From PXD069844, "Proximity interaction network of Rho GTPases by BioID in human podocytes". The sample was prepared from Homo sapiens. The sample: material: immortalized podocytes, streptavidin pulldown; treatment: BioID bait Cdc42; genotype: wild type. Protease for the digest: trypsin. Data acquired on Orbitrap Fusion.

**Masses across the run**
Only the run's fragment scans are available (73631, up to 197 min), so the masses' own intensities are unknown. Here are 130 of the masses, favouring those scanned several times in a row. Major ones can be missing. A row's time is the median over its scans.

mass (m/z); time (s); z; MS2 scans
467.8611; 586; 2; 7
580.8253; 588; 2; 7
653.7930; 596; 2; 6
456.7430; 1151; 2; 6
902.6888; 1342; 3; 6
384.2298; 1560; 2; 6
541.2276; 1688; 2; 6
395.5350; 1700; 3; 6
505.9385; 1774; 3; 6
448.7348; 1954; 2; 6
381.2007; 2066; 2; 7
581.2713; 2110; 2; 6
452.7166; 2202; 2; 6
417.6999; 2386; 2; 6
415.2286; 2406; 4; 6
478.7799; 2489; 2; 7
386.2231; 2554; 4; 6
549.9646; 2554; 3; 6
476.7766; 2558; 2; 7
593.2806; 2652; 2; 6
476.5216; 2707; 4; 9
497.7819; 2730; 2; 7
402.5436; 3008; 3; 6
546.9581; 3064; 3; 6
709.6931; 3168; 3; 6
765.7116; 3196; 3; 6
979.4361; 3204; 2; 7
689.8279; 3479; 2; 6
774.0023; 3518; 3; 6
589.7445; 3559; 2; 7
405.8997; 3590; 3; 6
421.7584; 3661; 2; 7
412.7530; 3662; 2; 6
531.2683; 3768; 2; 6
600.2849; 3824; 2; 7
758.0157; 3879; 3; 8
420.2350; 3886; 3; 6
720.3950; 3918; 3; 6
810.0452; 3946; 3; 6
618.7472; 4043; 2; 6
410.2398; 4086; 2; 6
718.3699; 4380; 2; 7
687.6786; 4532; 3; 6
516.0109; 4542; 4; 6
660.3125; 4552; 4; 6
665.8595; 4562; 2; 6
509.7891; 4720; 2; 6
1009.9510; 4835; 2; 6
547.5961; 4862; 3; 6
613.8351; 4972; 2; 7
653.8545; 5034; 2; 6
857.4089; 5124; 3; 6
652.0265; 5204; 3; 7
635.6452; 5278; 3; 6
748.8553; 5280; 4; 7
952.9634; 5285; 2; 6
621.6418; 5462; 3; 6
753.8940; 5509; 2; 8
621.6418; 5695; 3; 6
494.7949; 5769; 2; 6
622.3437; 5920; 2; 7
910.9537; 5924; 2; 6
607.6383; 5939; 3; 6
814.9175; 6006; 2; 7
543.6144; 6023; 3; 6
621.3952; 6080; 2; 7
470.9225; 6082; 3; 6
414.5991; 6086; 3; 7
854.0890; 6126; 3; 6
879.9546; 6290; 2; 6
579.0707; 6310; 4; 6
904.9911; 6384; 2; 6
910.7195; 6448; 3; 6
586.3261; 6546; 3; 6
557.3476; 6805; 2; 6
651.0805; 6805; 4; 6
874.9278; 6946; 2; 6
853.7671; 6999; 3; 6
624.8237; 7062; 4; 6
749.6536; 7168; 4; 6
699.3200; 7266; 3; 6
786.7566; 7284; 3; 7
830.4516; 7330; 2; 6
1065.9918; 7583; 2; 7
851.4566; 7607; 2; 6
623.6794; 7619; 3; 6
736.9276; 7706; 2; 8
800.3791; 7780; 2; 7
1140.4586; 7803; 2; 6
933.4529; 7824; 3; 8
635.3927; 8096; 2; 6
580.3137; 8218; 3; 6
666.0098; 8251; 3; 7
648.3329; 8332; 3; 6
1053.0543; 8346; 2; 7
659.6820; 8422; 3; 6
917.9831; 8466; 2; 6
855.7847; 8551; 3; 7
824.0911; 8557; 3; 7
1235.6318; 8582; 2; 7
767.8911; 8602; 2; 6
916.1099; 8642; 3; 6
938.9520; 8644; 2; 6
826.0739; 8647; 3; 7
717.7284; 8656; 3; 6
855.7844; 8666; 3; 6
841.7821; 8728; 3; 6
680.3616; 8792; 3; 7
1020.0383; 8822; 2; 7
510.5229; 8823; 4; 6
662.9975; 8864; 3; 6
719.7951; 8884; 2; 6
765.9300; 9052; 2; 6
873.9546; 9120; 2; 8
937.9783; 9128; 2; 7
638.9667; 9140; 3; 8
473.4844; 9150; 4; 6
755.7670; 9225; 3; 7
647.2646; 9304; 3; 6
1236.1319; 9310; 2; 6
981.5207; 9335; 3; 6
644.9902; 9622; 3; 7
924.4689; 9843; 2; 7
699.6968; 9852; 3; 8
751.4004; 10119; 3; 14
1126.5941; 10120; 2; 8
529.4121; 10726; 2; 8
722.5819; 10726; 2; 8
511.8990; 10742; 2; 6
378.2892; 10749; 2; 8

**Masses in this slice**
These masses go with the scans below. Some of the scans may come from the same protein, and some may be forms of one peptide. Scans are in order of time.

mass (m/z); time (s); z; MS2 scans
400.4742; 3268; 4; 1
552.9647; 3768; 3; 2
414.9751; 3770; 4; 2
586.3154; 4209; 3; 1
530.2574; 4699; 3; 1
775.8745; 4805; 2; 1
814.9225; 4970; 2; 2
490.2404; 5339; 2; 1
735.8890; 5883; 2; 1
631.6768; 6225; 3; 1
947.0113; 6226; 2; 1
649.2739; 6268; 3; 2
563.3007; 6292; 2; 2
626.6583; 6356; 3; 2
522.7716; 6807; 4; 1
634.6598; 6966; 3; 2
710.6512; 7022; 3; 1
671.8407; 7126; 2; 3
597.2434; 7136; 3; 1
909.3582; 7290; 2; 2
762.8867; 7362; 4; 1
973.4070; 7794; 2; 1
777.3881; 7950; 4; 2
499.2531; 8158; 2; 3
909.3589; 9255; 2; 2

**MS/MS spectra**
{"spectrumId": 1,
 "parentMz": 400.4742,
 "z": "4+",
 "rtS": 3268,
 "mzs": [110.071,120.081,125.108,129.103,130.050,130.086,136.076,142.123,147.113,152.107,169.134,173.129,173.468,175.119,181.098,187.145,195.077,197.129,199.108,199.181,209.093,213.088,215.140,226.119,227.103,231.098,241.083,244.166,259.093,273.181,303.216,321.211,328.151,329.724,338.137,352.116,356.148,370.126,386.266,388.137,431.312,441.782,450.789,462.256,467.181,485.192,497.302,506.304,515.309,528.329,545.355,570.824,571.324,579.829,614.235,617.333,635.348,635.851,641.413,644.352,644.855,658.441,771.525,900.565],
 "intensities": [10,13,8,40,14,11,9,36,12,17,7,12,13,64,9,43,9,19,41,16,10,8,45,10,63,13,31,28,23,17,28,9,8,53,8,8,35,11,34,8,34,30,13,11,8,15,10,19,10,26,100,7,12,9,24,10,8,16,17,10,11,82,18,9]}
Best match: LTPEEEEILNKKR
ID confidence: 99%
From: Small ribosomal subunit protein eS8 (RPS8, P62241)
Assignments: 175.119: y1; 181.098: internal TP-H2O; 187.145: a2; 197.129: b2-H2O; 199.108: internal TP; 209.093: internal PE-H2O; 215.140: b2; 227.103: internal PE; 231.098: internal EE-CO; 241.083: internal EE-H2O; 259.093: internal EE; 273.181: y4²⁺; 303.216: y2; 321.211: y5-NH3²⁺; 328.151: internal TPE; 329.724: y5²⁺; 338.137: internal PEE-H2O; 356.148: internal PEE; 370.126: internal EEE-H2O; 386.266: y6²⁺; 388.137: internal EEE; 431.312: y3; 441.782: y7-H2O²⁺; 450.789: y7²⁺; 462.256: y11³⁺; 485.192: internal PEEE; 506.304: y8-H2O²⁺; 515.309: y8²⁺; 528.329: y4-NH3; 545.355: y4; 570.824: y9-H2O²⁺; 579.829: y9²⁺; 614.235: internal PEEEE; 635.348: y10-H2O²⁺; 641.413: y5-NH3; 644.352: y10²⁺; 644.855: y10²⁺ M+1; 658.441: y5; 771.525: y6; 900.565: y7

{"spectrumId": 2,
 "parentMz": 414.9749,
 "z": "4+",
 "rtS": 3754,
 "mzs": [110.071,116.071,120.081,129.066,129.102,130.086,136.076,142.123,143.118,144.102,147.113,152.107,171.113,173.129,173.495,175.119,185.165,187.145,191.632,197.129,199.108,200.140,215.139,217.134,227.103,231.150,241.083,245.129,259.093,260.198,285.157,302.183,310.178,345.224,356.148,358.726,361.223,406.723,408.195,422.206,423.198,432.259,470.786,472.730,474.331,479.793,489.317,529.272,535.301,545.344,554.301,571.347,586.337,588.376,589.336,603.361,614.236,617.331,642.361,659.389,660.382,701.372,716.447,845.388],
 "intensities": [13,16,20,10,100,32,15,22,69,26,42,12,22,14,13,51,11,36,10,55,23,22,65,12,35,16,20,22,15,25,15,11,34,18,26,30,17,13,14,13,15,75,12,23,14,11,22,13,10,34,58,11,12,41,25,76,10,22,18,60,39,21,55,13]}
Compared with scan 1, this peptide measures about 58.00 Da heavier. The peaks in common include that scan's b2 and y1. Shifted by that mass, divided by the ion's charge: scan 1's y2 to 361.223, y3 to 489.317, y4 to 603.361, y4²⁺ to 302.183, y5 to 716.447.
Best match: LTPEEEEILNKK(+58.01)R
ID confidence: 70%
From: Small ribosomal subunit protein eS8 (RPS8, P62241), if the peptide is right
Assignments: 175.119: y1; 187.145: a2; 197.129: b2-H2O; 215.139: b2; 302.183: y4²⁺; 356.148: internal PEE; 358.726: y5²⁺; 361.223: y2; 470.786: y7-H2O²⁺; 479.793: y7²⁺; 489.317: y3; 535.301: y8-H2O²⁺; 586.337: y4-NH3; 603.361: y4; 614.236: internal PEEEE; 716.447: y5

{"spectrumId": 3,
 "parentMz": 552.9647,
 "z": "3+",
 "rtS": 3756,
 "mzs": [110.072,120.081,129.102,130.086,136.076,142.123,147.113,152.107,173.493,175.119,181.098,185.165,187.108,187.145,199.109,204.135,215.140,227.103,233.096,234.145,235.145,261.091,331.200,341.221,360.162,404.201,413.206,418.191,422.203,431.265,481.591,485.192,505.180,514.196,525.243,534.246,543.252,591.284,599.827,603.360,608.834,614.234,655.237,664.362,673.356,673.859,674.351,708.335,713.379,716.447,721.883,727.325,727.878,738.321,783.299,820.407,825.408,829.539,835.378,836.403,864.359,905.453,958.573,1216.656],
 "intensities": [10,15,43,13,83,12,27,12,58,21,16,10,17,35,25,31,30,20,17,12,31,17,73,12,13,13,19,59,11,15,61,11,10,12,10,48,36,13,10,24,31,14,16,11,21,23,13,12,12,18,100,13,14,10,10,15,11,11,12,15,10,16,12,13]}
Best match: LTPEEEEILNK(+58.01)KR
ID confidence: 40%
Alternative assignments: LTPEEEEILNKK(+58.01)R (35%)
From: Small ribosomal subunit protein eS8 (RPS8, P62241), if the peptide is right
Assignments for the leading candidate: 175.119: y1; 187.145: a2; 215.140: b2; 341.221: internal ILN; 481.591: y11³⁺; 485.192: internal PEEE; 599.827: y9-H2O²⁺; 603.360: y4; 608.834: y9²⁺; 614.234: internal PEEEE; 673.356: y10²⁺; 673.859: y10²⁺ M+1; 716.447: y5; 721.883: y11²⁺; 829.539: y6; 958.573: y7; 1216.656: y9

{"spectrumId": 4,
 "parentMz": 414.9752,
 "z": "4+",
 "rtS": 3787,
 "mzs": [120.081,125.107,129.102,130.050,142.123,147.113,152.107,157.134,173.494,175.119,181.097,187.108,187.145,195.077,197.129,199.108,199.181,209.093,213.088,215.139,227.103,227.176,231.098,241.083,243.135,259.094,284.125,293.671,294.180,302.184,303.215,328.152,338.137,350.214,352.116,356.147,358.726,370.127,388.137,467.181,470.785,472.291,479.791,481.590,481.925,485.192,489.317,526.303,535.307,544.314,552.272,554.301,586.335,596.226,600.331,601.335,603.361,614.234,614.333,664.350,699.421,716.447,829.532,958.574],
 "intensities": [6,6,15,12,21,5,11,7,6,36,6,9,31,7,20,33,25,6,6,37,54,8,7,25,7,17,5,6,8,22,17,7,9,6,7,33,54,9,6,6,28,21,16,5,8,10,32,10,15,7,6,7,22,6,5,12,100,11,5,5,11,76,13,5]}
Compared with scan 1, this peptide measures about 58.00 Da heavier. Shared peaks include that scan's b2, y1 and y2. Moved by the same mass, divided by the ion's charge: scan 1's y3 to 489.317, y4 to 603.361, y4²⁺ to 302.184, y5 to 716.447, y5²⁺ to 358.726.
Best match: LTPEEEEILNK(+58.01)KR
ID confidence: 75%
From: Small ribosomal subunit protein eS8 (RPS8, P62241), if the peptide is right
Assignments: 175.119: y1; 181.097: internal TP-H2O; 187.145: a2; 197.129: b2-H2O; 199.108: internal TP; 199.181: internal IL-CO; 209.093: internal PE-H2O; 215.139: b2; 227.103: internal PE; 227.176: internal IL; 231.098: internal EE-CO; 241.083: internal EE-H2O; 243.135: internal EI; 259.094: internal EE; 293.671: y4-NH3²⁺; 294.180: b3-H2O; 302.184: y4²⁺; 303.215: y2; 328.152: internal TPE; 338.137: internal PEE-H2O; 350.214: y5-NH3²⁺; 356.147: internal PEE; 358.726: y5²⁺; 370.127: internal EEE-H2O; 388.137: internal EEE; 470.785: y7-H2O²⁺; 472.291: y3-NH3; 479.791: y7²⁺; 481.590: y11³⁺; 481.925: y11³⁺ M+1; 485.192: internal PEEE; 489.317: y3; 535.307: y8-H2O²⁺; 544.314: y8²⁺; 552.272: b5-H2O; 586.335: y4-NH3; 603.361: y4; 614.234: internal PEEEE; 664.350: y10-H2O²⁺; 699.421: y5-NH3; 716.447: y5; 829.532: y6; 958.574: y7

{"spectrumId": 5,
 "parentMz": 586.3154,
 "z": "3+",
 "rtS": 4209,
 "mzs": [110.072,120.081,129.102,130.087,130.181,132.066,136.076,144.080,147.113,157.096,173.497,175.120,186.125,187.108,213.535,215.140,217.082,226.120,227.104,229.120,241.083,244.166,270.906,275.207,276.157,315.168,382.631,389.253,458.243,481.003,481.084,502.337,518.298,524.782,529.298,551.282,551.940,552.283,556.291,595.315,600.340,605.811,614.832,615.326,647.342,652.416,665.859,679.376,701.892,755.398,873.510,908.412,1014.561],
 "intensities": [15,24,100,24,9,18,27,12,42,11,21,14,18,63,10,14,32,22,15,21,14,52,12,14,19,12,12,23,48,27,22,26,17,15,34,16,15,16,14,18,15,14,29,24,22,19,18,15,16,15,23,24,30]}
Best match: GAK(+58.01)LTPEEEEILNKK
ID confidence: 70%
From: Small ribosomal subunit protein eS8 (RPS8, P62241), if the peptide is right
Assignments: 129.102: y1-H2O; 130.087: y1-NH3; 147.113: y1; 275.207: y2; 315.168: b3; 389.253: y3; 502.337: y4; 529.298: b5; 614.832: y10²⁺; 755.398: b7; 873.510: y7

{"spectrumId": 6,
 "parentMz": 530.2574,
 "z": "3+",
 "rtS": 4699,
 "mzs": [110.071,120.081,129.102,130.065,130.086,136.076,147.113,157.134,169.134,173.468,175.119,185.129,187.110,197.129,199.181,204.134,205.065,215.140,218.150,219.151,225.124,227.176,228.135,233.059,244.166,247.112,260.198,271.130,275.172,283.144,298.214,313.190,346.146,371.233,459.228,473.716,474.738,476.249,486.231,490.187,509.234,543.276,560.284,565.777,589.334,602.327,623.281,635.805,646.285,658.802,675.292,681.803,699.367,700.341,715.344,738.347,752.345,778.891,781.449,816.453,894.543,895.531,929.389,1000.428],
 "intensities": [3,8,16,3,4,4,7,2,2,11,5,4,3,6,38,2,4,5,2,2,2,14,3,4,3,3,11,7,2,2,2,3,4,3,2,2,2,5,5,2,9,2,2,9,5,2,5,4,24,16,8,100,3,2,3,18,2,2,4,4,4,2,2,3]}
Best match: LLAC(+58.01)IAS(+27.99)RPGQC(+58.01)GR
ID confidence: 90%
From: Small ribosomal subunit protein eS8 (RPS8, P62241)
Assignments: 157.134: internal LA-CO; 175.119: y1; 185.129: internal LA; 199.181: a2; 205.065: internal AC(+58.01)-CO; 227.176: b2; 233.059: internal AC(+58.01); 283.144: internal PGQ; 298.214: b3; 346.146: internal LAC(+58.01); 459.228: b4; 473.716: y8²⁺; 509.234: y9²⁺; 565.777: y10²⁺; 646.285: y11²⁺; 675.292: y6; 681.803: y12²⁺; 738.347: y13²⁺; 929.389: y8-NH3; 1000.428: y9-NH3

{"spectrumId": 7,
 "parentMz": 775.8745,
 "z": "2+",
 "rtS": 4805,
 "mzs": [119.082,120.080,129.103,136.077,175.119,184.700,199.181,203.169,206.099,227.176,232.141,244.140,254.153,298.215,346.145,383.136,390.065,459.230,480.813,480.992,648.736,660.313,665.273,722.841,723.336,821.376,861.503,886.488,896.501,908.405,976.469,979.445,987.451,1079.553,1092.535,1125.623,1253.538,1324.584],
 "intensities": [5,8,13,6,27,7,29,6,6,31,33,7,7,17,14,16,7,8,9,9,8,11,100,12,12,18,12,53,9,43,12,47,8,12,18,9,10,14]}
Relative to scan 6, this peptide measures about 38.02 Da lighter. The peaks in common include that scan's b2, b3, b4 and y1.
Best match: LLAC(+58.01)IASRPGQC(+47.98)GR
ID confidence: 90%
From: Small ribosomal subunit protein eS8 (RPS8, P62241)
Assignments: 175.119: y1; 199.181: a2; 227.176: b2; 232.141: y2; 244.140: internal SR; 298.215: b3; 346.145: internal LAC(+58.01); 383.136: y3; 459.230: b4; 660.313: b12²⁺; 665.273: y6; 821.376: y7; 886.488: b8; 908.405: y8; 979.445: y9; 1092.535: y10; 1253.538: y11; 1324.584: y12

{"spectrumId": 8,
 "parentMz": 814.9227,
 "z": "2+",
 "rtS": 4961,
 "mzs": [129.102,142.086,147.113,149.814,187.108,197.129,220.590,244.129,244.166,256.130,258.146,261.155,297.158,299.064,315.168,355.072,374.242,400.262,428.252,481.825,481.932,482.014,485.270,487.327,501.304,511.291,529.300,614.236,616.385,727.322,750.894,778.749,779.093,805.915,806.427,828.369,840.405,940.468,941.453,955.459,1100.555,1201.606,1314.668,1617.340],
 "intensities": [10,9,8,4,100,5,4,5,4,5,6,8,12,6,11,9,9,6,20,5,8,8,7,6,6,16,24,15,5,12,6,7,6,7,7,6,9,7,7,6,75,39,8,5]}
Best match: GAK(+58.01)LTPEEEEILNK
ID confidence: 75%
From: Small ribosomal subunit protein eS8 (RPS8, P62241), if the peptide is right
Assignments: 129.102: y1-H2O; 147.113: y1; 244.129: y2-NH3; 258.146: internal AK(+58.01); 261.155: y2; 297.158: b3-H2O; 315.168: b3; 374.242: y3; 428.252: b4; 487.327: y4; 501.304: a5; 511.291: b5-H2O; 529.300: b5; 614.236: internal PEEEE; 727.322: internal PEEEEI; 750.894: y12²⁺; 805.915: parent-H2O²⁺; 1100.555: y9; 1201.606: y10; 1314.668: y11

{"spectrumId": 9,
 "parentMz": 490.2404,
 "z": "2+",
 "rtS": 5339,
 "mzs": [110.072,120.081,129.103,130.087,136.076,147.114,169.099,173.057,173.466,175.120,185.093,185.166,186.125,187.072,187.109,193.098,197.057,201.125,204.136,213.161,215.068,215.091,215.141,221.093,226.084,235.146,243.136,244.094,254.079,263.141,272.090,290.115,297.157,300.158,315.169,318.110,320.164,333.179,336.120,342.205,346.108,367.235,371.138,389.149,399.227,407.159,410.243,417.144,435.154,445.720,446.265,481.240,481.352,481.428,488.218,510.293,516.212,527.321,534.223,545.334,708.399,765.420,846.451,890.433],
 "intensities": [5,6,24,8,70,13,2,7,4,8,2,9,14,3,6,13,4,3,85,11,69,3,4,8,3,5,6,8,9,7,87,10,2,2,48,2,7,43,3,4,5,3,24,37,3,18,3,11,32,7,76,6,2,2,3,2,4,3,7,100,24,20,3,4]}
Best match: (+27.99)-ADGYVLEGK
ID confidence: 75%
From: Small ribosomal subunit protein eS8 (RPS8, P62241), if the peptide is right
Assignments: 129.103: y1-H2O; 130.087: y1-NH3; 136.076: immonium Y; 147.114: y1; 173.057: internal DG; 185.166: internal VL-CO; 186.125: y2-H2O; 187.072: a2; 187.109: y2-NH3; 193.098: internal GY-CO; 197.057: b2-H2O; 204.136: y2; 213.161: internal VL; 215.068: b2; 215.141: internal LE-CO; 221.093: internal GY; 235.146: internal YV-CO; 243.136: internal LE; 244.094: a3; 254.079: b3-H2O; 263.141: internal YV; 272.090: b3; 300.158: internal LEG; 315.169: y3-H2O; 320.164: internal GYV; 333.179: y3; 336.120: internal DGY; 342.205: internal VLE; 399.227: internal VLEG; 407.159: a4; 417.144: b4-H2O; 435.154: b4; 446.265: y4; 481.240: parent-H2O²⁺; 516.212: b5-H2O; 527.321: y5-H2O; 534.223: b5; 545.334: y5; 708.399: y6; 765.420: y7

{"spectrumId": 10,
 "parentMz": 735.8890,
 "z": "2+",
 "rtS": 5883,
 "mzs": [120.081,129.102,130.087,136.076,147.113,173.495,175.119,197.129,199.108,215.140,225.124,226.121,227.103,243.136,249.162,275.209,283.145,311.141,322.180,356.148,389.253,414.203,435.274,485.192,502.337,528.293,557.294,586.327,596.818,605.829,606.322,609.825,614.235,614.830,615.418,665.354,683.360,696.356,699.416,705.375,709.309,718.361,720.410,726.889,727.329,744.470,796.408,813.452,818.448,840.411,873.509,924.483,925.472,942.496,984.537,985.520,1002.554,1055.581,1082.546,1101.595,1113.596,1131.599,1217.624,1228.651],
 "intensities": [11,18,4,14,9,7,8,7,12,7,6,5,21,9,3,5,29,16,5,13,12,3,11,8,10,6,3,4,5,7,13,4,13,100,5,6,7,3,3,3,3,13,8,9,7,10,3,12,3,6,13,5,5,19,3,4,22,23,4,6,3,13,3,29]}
Best match: (+27.99)-LTPEEEEILNKK
ID confidence: 85%
From: Small ribosomal subunit protein eS8 (RPS8, P62241)
Assignments: 129.102: y1-H2O; 130.087: y1-NH3; 147.113: y1; 199.108: internal TP; 215.140: a2; 225.124: b2-H2O; 227.103: internal PE; 243.136: b2; 275.209: y2; 322.180: b3-H2O; 356.148: internal PEE; 389.253: y3; 485.192: internal PEEE; 502.337: y4; 557.294: y9-H2O²⁺; 605.829: y10-H2O²⁺; 606.322: y10-NH3²⁺; 614.235: internal PEEEE; 614.830: y10²⁺; 615.418: y5; 665.354: y11²⁺; 709.309: b6-H2O; 726.889: parent-H2O²⁺; 744.470: y6; 873.509: y7; 984.537: y8-H2O; 985.520: y8-NH3; 1002.554: y8; 1113.596: y9-H2O; 1131.599: y9; 1228.651: y10

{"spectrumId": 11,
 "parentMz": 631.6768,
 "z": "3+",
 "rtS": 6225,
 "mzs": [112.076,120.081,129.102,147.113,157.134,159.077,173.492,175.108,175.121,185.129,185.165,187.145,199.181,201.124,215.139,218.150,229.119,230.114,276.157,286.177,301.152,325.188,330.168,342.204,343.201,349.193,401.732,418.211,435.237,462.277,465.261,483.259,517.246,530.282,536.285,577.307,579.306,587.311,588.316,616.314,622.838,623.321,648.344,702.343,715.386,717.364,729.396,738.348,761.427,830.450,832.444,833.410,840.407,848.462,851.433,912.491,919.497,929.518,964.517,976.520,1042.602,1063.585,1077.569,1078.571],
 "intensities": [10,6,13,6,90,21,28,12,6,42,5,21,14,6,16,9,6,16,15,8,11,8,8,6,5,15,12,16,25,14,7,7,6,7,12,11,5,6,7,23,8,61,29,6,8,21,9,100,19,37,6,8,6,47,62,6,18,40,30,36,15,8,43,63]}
Best match: TLVKNC(+58.01)IVLIDSTPYR
ID confidence: 99%
From: Small ribosomal subunit protein eS8 (RPS8, P62241)
Assignments: 175.121: y1; 187.145: a2; 215.139: b2; 342.204: internal LID; 418.211: y3-NH3; 435.237: y3; 465.261: b8²⁺; 517.246: internal KNC(+58.01)I; 536.285: y4; 623.321: y5; 717.364: b6; 738.348: y6; 830.450: b7; 851.433: y7; 912.491: b8-NH3; 929.518: b8; 964.517: y8; 1042.602: b9; 1063.585: y9

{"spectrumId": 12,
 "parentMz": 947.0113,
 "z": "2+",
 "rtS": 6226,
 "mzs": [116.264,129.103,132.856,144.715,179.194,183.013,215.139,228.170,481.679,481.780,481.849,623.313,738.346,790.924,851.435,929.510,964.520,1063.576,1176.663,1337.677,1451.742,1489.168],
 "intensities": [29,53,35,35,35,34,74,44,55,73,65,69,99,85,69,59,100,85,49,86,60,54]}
The same neutral mass as scan 11, at another charge and at about the same time. Shared peaks include that scan's b2, b8, y5, y6, y7, y8 and y9.
Best match: TLVKNC(+58.01)IVLIDSTPYR
ID confidence: 99%
From: Small ribosomal subunit protein eS8 (RPS8, P62241)
Assignments: 215.139: b2; 228.170: internal VK; 623.313: y5; 738.346: y6; 851.435: y7; 929.510: b8; 964.520: y8; 1063.576: y9; 1176.663: y10; 1337.677: y11; 1451.742: y12

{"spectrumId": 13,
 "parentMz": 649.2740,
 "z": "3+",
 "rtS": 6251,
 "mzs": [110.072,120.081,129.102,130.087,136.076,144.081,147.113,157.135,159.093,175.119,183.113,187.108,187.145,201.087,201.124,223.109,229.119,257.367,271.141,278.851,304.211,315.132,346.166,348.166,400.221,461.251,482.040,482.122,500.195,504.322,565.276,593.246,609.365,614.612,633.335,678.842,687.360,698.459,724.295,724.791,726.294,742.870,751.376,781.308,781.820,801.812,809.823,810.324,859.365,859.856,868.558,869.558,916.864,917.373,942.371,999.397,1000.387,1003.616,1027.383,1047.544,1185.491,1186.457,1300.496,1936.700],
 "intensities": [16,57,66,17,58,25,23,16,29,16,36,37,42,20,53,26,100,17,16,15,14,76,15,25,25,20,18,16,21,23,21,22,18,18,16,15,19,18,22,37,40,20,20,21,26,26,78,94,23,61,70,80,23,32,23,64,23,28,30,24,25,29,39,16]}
Best match: LDVGNFS(+27.99)WGSEC(+58.01)C(+58.01)TRK
ID confidence: 90%
From: Small ribosomal subunit protein eS8 (RPS8, P62241)
Assignments: 120.081: immonium F; 129.102: y1-H2O; 130.087: y1-NH3; 147.113: y1; 159.093: immonium W; 201.124: a2; 229.119: b2; 271.141: internal VGN; 500.195: y8²⁺; 565.276: y4; 593.246: y9²⁺; 724.295: y11²⁺; 724.791: y11²⁺ M+1; 726.294: y5; 781.308: y12²⁺; 809.823: y13²⁺; 810.324: y13²⁺ M+1; 859.365: y14²⁺; 916.864: y15²⁺; 917.373: y15²⁺ M+1; 942.371: y7; 999.397: y8; 1300.496: y10

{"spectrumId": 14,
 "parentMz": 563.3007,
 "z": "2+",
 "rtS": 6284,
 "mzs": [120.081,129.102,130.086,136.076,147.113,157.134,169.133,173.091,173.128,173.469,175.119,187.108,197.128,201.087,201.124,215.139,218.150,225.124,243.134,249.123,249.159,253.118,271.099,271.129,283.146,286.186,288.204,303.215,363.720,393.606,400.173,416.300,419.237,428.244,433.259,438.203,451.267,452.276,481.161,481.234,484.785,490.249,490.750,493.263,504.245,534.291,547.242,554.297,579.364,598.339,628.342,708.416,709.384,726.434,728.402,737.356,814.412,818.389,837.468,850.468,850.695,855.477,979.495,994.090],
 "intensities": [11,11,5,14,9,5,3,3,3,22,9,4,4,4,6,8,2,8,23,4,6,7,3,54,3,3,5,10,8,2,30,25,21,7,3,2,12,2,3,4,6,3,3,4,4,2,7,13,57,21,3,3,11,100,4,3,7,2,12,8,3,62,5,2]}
Best match: (+27.99)-ELEFYLRK
ID confidence: 90%
From: Small ribosomal subunit protein eS8 (RPS8, P62241)
Assignments: 120.081: immonium F; 129.102: y1-H2O; 130.086: y1-NH3; 136.076: immonium Y; 147.113: y1; 243.134: a2; 253.118: b2-H2O; 271.129: b2; 286.186: y2-NH3; 303.215: y2; 363.720: y5²⁺; 400.173: b3; 416.300: y3; 419.237: y6-H2O²⁺; 428.244: y6²⁺; 433.259: internal YLR; 484.785: y7²⁺; 490.249: b7²⁺; 490.750: b7²⁺ M+1; 547.242: b4; 554.297: parent-H2O²⁺; 579.364: y4; 726.434: y5; 837.468: y6-H2O; 855.477: y6; 979.495: b7

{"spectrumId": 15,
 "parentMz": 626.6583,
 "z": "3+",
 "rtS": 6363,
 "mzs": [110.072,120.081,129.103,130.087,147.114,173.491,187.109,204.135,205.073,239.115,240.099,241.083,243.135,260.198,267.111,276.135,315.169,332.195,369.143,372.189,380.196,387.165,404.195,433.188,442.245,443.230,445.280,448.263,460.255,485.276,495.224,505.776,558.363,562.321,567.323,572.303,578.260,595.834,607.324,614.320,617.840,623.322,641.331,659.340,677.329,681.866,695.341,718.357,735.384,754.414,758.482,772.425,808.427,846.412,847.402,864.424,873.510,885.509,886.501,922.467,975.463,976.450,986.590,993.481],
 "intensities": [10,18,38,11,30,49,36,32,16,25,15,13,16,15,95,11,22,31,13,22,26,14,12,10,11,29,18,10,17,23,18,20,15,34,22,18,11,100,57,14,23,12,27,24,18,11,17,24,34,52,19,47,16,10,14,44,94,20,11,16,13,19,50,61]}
Best match: NAK(+58.01)ISSLLEEQFQQGK
ID confidence: 70%
From: Small ribosomal subunit protein eS8 (RPS8, P62241), if the peptide is right
Assignments: 120.081: immonium F; 129.103: y1-H2O; 130.087: y1-NH3; 147.114: y1; 187.109: y2-NH3; 204.135: y2; 243.135: internal LE; 276.135: internal QF; 315.169: y3-NH3; 332.195: y3; 372.189: b3; 404.195: internal QFQ; 442.245: y4-H2O; 443.230: y4-NH3; 460.255: y4; 485.276: b4; 572.303: b5; 607.324: y5; 641.331: b6-H2O; 659.340: b6; 718.357: y6-NH3; 735.384: y6; 754.414: b7-H2O; 772.425: b7; 846.412: y7-H2O; 847.402: y7-NH3; 864.424: y7; 885.509: b8; 975.463: y8-H2O; 976.450: y8-NH3; 993.481: y8

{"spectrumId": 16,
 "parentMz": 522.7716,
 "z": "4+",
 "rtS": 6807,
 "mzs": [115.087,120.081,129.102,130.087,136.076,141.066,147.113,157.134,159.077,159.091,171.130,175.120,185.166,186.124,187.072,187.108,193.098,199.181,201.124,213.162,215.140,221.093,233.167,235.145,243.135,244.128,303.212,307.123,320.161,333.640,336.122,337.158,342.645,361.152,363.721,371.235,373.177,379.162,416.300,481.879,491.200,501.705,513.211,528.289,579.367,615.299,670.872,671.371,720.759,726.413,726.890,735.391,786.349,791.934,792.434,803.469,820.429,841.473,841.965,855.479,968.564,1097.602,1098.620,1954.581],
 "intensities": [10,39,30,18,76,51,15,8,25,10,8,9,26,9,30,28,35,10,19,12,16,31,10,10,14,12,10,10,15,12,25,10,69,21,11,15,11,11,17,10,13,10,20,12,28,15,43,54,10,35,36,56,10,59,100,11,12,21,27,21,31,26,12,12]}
Relative to scan 14, this peptide measures about 962.47 Da heavier. Shared peaks include that scan's y1, y2, y3, y4, y5²⁺ and y6.
Best match: ADGYVLEGK(+58.01)ELEFYLRK
ID confidence: 75%
From: Small ribosomal subunit protein eS8 (RPS8, P62241), if the peptide is right
Assignments: 120.081: immonium F; 129.102: y1-H2O; 130.087: y1-NH3; 136.076: immonium Y; 147.113: y1; 159.077: a2; 187.072: b2; 303.212: y2; 320.161: internal GYV; 336.122: internal DGY; 363.721: y5²⁺; 373.177: internal EGK(+58.01); 416.300: y3; 528.289: y12³⁺; 579.367: y4; 670.872: y10²⁺; 671.371: y10²⁺ M+1; 726.890: y11-NH3²⁺; 735.391: y11²⁺; 791.934: y12²⁺; 792.434: y12²⁺ M+1; 841.473: y13²⁺; 855.479: y6; 968.564: y7; 1097.602: y8

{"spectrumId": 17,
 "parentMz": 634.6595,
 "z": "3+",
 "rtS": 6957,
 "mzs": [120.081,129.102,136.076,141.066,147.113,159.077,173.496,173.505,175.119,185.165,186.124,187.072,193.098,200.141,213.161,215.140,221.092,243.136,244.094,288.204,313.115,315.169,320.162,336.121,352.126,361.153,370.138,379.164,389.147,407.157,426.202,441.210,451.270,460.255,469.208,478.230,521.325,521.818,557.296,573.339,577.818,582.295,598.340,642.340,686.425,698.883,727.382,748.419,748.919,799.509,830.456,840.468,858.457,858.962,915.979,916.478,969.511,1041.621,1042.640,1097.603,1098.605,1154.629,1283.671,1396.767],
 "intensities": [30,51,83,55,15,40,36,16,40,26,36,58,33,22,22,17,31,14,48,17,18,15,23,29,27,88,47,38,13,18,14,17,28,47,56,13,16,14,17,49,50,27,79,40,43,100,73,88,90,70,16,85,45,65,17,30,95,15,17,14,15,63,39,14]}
Best match: ADGYVLEGKELEFYLR
ID confidence: 99%
From: Small ribosomal subunit protein eS8 (RPS8, P62241)
Assignments: 120.081: immonium F; 136.076: immonium Y; 159.077: a2; 175.119: y1; 185.165: internal VL-CO; 186.124: internal GK; 187.072: b2; 193.098: internal GY-CO; 213.161: internal VL; 215.140: internal LE-CO; 221.092: internal GY; 243.136: internal LE; 244.094: b3; 288.204: y2; 315.169: internal EGK; 320.162: internal GYV; 336.121: internal DGY; 379.164: a4; 389.147: b4-H2O; 407.157: b4; 451.270: y3; 577.818: y9²⁺; 598.340: y4; 642.340: y10²⁺; 698.883: y11²⁺; 727.382: y5; 748.419: y12²⁺; 748.919: y12²⁺ M+1; 840.468: y6; 858.457: y14²⁺; 858.962: y14²⁺ M+1; 915.979: y15²⁺; 916.478: y15²⁺ M+1; 969.511: y7; 1097.603: y8; 1098.605: y8 M+1; 1154.629: y9; 1283.671: y10; 1396.767: y11

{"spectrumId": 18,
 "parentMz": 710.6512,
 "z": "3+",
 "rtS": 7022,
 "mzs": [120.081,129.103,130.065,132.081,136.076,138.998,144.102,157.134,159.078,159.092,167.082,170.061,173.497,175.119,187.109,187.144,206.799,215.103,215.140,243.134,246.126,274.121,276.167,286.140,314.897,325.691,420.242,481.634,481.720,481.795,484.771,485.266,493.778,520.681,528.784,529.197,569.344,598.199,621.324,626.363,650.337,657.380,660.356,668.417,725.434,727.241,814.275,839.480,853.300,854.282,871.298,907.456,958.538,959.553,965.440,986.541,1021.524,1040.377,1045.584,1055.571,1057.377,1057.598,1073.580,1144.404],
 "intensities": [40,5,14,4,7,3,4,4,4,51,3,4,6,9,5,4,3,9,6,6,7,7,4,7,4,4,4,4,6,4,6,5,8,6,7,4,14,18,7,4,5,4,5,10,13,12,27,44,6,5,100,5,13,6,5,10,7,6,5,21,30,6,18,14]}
Best match: ALRLDVGNFSWGSEC(+58.01)C(+58.01)TR
ID confidence: 99%
From: Small ribosomal subunit protein eS8 (RPS8, P62241)
Assignments: 120.081: immonium F; 157.134: a2; 159.092: immonium W; 175.119: y1; 187.109: internal DV-CO; 215.103: internal DV; 246.126: internal SW-CO; 274.121: internal SW; 276.167: y2; 420.242: b8²⁺; 484.771: b9-H2O²⁺; 485.266: b9-NH3²⁺; 493.778: b9²⁺; 520.681: y8-NH3²⁺; 528.784: b10-NH3²⁺; 529.197: y8²⁺; 569.344: b5; 598.199: y4; 621.324: b11-H2O²⁺; 650.337: b12-NH3²⁺; 668.417: b6; 725.434: b7; 727.241: y5; 814.275: y6; 839.480: b8; 854.282: y7-NH3; 871.298: y7; 986.541: b9; 1045.584: a10; 1055.571: b10-H2O; 1057.377: y8; 1073.580: b10; 1144.404: y9

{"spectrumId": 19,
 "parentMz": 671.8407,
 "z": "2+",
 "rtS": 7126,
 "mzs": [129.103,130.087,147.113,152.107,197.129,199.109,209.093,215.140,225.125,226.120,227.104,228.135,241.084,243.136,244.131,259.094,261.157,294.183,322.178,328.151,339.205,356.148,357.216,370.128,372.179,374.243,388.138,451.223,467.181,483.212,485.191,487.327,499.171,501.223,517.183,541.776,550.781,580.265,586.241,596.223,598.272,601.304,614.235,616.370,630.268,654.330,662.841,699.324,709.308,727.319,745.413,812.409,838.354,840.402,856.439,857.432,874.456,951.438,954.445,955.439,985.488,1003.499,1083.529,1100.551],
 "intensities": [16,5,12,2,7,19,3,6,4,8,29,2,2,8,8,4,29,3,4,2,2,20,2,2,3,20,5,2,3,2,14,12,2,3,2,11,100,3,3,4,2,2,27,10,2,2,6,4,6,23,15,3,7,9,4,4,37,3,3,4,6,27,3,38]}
Compared with scan 10, the neutral mass is about 128.10 Da lighter. Recurring here: scan 10's b2 and y1. Moved by the same mass: that scan's y3 to 261.157 (y2 here), y4 to 374.243 (y3 here), y5 to 487.327 (y4 here), y6 to 616.370 (y5 here), y7 to 745.413 (y6 here).
Best match: (+27.99)-LTPEEEEILNK
ID confidence: 75%
From: Small ribosomal subunit protein eS8 (RPS8, P62241), if the peptide is right
Assignments: 129.103: y1-H2O; 130.087: y1-NH3; 147.113: y1; 199.109: internal TP; 209.093: internal PE-H2O; 215.140: a2; 225.125: b2-H2O; 227.104: internal PE; 228.135: internal LN; 241.084: internal EE-H2O; 243.136: b2; 244.131: y2-NH3; 259.094: internal EE; 261.157: y2; 322.178: b3-H2O; 328.151: internal TPE; 356.148: internal PEE; 357.216: y3-NH3; 370.128: internal EEE-H2O; 372.179: internal EEI; 374.243: y3; 388.138: internal EEE; 451.223: b4-H2O; 485.191: internal PEEE; 487.327: y4; 501.223: internal EEEI; 517.183: internal EEEE; 541.776: y9-H2O²⁺; 550.781: y9²⁺; 580.265: b5-H2O; 598.272: b5; 601.304: y10²⁺; 614.235: internal PEEEE; 616.370: y5; 662.841: parent-H2O²⁺; 699.324: a6; 709.308: b6-H2O; 727.319: b6; 745.413: y6; 838.354: b7-H2O; 856.439: y7-H2O; 857.432: y7-NH3; 874.456: y7; 951.438: b8-H2O; 985.488: y8-H2O; 1003.499: y8; 1083.529: y9-NH3; 1100.551: y9

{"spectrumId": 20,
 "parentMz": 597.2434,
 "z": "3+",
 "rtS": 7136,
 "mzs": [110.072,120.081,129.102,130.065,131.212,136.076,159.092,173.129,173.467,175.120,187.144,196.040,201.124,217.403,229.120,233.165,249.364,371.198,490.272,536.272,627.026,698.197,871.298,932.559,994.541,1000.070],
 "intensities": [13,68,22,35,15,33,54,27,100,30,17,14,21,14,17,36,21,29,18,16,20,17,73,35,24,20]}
Compared with scan 18, this peptide measures about 340.22 Da lighter. Shared peaks include scan 18's y1 and y7. Shifted by that mass: that scan's b5 to 229.120 (b2 here).
Best match: LDVGNFSWGSEC(+58.01)C(+58.01)TR
ID confidence: 60%
From: Small ribosomal subunit protein eS8 (RPS8, P62241), if the peptide is right
Assignments: 120.081: immonium F; 159.092: immonium W; 175.120: y1; 201.124: a2; 229.120: b2; 871.298: y7

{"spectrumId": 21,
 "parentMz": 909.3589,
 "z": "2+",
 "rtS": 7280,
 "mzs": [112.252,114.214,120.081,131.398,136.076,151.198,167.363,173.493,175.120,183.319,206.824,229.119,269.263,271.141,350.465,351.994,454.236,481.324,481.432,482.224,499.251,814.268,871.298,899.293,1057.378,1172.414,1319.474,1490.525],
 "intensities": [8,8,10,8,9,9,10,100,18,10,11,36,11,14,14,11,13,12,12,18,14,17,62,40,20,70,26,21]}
Relative to scan 13, the neutral mass is about 128.10 Da lighter. Recurring here: that scan's b2. Moved by the same mass: scan 13's y7 to 814.268 (y6 here), y8 to 871.298 (y7 here), y10 to 1172.414 (y9 here).
Best match: LDVGNFS(+27.99)WGSEC(+58.01)C(+58.01)TR
ID confidence: 90%
From: Small ribosomal subunit protein eS8 (RPS8, P62241)
Assignments: 120.081: immonium F; 175.120: y1; 229.119: b2; 271.141: internal VGN; 482.224: b5-NH3; 499.251: b5; 814.268: y6; 871.298: y7; 1057.378: y8; 1172.414: y9; 1319.474: y10; 1490.525: y12

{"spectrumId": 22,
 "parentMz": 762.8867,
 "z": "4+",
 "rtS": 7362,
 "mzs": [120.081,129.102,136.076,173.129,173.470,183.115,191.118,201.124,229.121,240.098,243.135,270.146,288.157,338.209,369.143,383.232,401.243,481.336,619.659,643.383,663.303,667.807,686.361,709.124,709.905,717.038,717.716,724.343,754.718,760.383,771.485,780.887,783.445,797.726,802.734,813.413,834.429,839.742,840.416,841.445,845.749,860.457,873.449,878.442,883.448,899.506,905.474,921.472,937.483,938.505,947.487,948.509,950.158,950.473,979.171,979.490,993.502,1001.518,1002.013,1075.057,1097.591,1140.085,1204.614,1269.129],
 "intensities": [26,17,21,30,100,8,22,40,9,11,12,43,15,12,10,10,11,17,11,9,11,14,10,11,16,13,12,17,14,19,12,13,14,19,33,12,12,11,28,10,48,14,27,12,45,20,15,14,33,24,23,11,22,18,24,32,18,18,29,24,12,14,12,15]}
Best match: ISSLLEEQFQQGKLLAC(+58.01)IASRPGQC(+58.01)GR
ID confidence: 90%
From: Small ribosomal subunit protein eS8 (RPS8, P62241)
Assignments: 120.081: immonium F; 173.129: a2; 183.115: b2-H2O; 201.124: b2; 270.146: b3-H2O; 288.157: b3; 383.232: b4-H2O; 401.243: b4; 643.383: b6; 667.807: y12²⁺; 717.038: y19³⁺; 724.343: y13²⁺; 780.887: y14²⁺; 802.734: y21³⁺; 845.749: y22³⁺; 873.449: y16²⁺; 883.448: y23³⁺; 937.483: y17²⁺; 950.158: y25³⁺; 979.171: y26³⁺; 1001.518: y18²⁺; 1002.013: y18²⁺ M+1; 1075.057: y19²⁺

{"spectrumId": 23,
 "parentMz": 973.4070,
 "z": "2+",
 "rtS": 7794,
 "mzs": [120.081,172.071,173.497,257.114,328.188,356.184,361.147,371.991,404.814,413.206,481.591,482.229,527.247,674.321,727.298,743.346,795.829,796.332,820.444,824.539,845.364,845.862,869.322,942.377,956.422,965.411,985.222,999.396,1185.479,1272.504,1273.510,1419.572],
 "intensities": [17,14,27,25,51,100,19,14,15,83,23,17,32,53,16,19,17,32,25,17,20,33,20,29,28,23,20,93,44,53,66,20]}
Compared with scan 21, the neutral mass is about 128.10 Da heavier. Shifted by that mass: scan 21's y6 to 942.377 (y7 here), y7 to 999.396 (y8 here), y8 to 1185.479 (y9 here).
Best match: (+27.99)-LDVGNFSWGSEC(+58.01)C(+58.01)TRK
ID confidence: 90%
From: Small ribosomal subunit protein eS8 (RPS8, P62241)
Assignments: 120.081: immonium F; 172.071: internal GN; 257.114: b2; 328.188: a3; 356.184: b3; 413.206: b4; 527.247: b5; 674.321: b6; 743.346: b7-H2O; 795.829: y13²⁺; 796.332: y13²⁺ M+1; 845.364: y14²⁺; 845.862: y14²⁺ M+1; 942.377: y7; 999.396: y8; 1185.479: y9; 1272.504: y10; 1273.510: y10 M+1; 1419.572: y11

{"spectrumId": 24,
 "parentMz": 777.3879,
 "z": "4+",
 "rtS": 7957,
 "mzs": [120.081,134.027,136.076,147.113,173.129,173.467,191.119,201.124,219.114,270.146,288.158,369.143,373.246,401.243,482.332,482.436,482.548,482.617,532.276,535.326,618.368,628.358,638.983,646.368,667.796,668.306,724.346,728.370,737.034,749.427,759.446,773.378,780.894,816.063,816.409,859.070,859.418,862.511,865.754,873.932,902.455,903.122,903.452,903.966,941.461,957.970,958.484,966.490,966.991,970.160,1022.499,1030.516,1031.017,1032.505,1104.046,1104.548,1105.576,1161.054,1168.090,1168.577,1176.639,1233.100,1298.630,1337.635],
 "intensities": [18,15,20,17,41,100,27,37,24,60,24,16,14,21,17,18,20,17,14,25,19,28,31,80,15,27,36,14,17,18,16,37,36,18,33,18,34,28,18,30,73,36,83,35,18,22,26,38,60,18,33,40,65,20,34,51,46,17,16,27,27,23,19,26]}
Best match: ISSLLEEQFQQGK(+58.01)LLAC(+58.01)IASRPGQC(+58.01)GR
ID confidence: 40%
From: Small ribosomal subunit protein eS8 (RPS8, P62241), if the peptide is right
Assignments: 120.081: immonium F; 173.129: a2; 201.124: b2; 270.146: b3-H2O; 288.158: b3; 373.246: a4; 401.243: b4; 667.796: y12²⁺; 724.346: y13²⁺; 780.894: y14²⁺; 873.932: y15²⁺; 902.455: y16²⁺; 957.970: y17-NH3²⁺; 966.490: y17²⁺; 966.991: y17²⁺ M+1; 1030.516: y18²⁺; 1031.017: y18²⁺ M+1; 1104.046: y19²⁺; 1104.548: y19²⁺ M+1; 1168.090: y20²⁺

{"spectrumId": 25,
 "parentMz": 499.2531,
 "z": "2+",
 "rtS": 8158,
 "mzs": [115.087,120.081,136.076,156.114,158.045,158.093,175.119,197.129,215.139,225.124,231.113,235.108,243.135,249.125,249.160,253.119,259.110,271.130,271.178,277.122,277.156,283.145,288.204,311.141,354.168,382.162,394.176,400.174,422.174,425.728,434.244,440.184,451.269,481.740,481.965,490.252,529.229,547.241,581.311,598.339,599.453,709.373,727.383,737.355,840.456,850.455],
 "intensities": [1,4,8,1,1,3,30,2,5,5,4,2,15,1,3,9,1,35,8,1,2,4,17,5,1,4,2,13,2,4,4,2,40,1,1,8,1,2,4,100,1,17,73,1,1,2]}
Relative to scan 14, this peptide measures about 128.10 Da lighter. The peaks in common include that scan's b2, b3 and b4. Moved by the same mass: scan 14's y2 to 175.119 (y1 here), y3 to 288.204 (y2 here), y4 to 451.269 (y3 here), y5 to 598.339 (y4 here), y6 to 727.383 (y5 here).
Best match: (+27.99)-ELEFYLR
ID confidence: 90%
From: Small ribosomal subunit protein eS8 (RPS8, P62241)
Assignments: 120.081: immonium F; 136.076: immonium Y; 158.045: b1; 158.093: y1-NH3; 175.119: y1; 243.135: a2; 249.125: internal EF-CO; 249.160: internal YL-CO; 253.119: b2-H2O; 259.110: internal EF-H2O; 271.130: b2; 271.178: y2-NH3; 277.122: internal EF; 277.156: internal YL; 283.145: internal FY-CO; 288.204: y2; 311.141: internal FY; 382.162: b3-H2O; 400.174: b3; 422.174: internal EFY-H2O; 434.244: y3-NH3; 440.184: internal EFY; 451.269: y3; 490.252: parent-H2O²⁺; 529.229: b4-H2O; 547.241: b4; 581.311: y4-NH3; 598.339: y4; 709.373: y5-H2O; 727.383: y5; 840.456: y6

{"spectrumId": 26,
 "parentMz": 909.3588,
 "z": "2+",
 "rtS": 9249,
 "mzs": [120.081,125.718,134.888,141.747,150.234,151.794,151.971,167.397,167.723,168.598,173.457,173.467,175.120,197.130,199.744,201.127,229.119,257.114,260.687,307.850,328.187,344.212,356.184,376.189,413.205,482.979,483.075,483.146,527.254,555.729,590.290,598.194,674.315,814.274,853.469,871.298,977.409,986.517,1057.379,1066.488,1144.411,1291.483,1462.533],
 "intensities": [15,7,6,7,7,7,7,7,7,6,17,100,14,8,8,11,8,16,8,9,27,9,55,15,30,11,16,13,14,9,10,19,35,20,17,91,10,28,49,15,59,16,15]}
The same precursor as scan 21, but 33 min later. A modification may sit on another residue here, which would move the fragments between the two sites. Recurring here: that scan's y1, y6, y7 and y8.
Best match: (+27.99)-LDVGNFSWGSEC(+58.01)C(+58.01)TR
ID confidence: 90%
From: Small ribosomal subunit protein eS8 (RPS8, P62241)
Assignments: 120.081: immonium F; 175.120: y1; 229.119: a2; 257.114: b2; 328.187: a3; 356.184: b3; 413.205: b4; 527.254: b5; 598.194: y4; 674.315: b6; 814.274: y6; 871.298: y7; 1057.379: y8; 1144.411: y9; 1291.483: y10; 1462.533: y12

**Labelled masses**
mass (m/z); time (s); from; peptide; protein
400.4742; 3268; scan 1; LTPEEEEILNKKR; RPS8
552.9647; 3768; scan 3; LTPEEEEILNK(+58.01)KR (only a guess); RPS8, if the peptide is right
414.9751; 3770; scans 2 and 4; LTPEEEEILNK(+58.01)KR (uncertain); RPS8, if the peptide is right
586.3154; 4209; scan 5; GAK(+58.01)LTPEEEEILNKK (uncertain); RPS8, if the peptide is right
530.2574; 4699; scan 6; LLAC(+58.01)IAS(+27.99)RPGQC(+58.01)GR; RPS8
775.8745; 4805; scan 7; LLAC(+58.01)IASRPGQC(+47.98)GR; RPS8
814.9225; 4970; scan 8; GAK(+58.01)LTPEEEEILNK (uncertain); RPS8, if the peptide is right
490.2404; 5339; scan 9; (+27.99)-ADGYVLEGK (uncertain); RPS8, if the peptide is right
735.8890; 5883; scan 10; (+27.99)-LTPEEEEILNKK; RPS8
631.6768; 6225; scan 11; TLVKNC(+58.01)IVLIDSTPYR; RPS8
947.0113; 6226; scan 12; TLVKNC(+58.01)IVLIDSTPYR; RPS8
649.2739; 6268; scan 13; LDVGNFS(+27.99)WGSEC(+58.01)C(+58.01)TRK; RPS8
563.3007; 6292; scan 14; (+27.99)-ELEFYLRK; RPS8
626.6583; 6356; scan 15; NAK(+58.01)ISSLLEEQFQQGK (uncertain); RPS8, if the peptide is right
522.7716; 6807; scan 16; ADGYVLEGK(+58.01)ELEFYLRK (uncertain); RPS8, if the peptide is right
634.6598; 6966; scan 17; ADGYVLEGKELEFYLR; RPS8
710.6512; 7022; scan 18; ALRLDVGNFSWGSEC(+58.01)C(+58.01)TR; RPS8
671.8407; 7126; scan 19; (+27.99)-LTPEEEEILNK (uncertain); RPS8, if the peptide is right
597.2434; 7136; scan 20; LDVGNFSWGSEC(+58.01)C(+58.01)TR (uncertain); RPS8, if the peptide is right
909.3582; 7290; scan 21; LDVGNFS(+27.99)WGSEC(+58.01)C(+58.01)TR; RPS8
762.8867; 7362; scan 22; ISSLLEEQFQQGKLLAC(+58.01)IASRPGQC(+58.01)GR; RPS8
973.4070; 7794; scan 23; (+27.99)-LDVGNFSWGSEC(+58.01)C(+58.01)TRK; RPS8
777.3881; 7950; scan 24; ISSLLEEQFQQGK(+58.01)LLAC(+58.01)IASRPGQC(+58.01)GR (only a guess); RPS8, if the peptide is right
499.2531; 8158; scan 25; (+27.99)-ELEFYLR; RPS8
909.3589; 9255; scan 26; (+27.99)-LDVGNFSWGSEC(+58.01)C(+58.01)TR; RPS8

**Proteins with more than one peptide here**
- Scans 1, 6, 7, 10, 11, 12, 13, 14, 17, 18, 21, 22, 23, 25 and 26: 11 peptides of Small ribosomal subunit protein eS8 (RPS8, P62241). These scans cover residues 57-75, 95-110, 129-141 and 158-201 of its 208 residues. Scans 2, 3, 4, 5, 8, 9, 15, 16, 19, 20 and 24 may belong here too.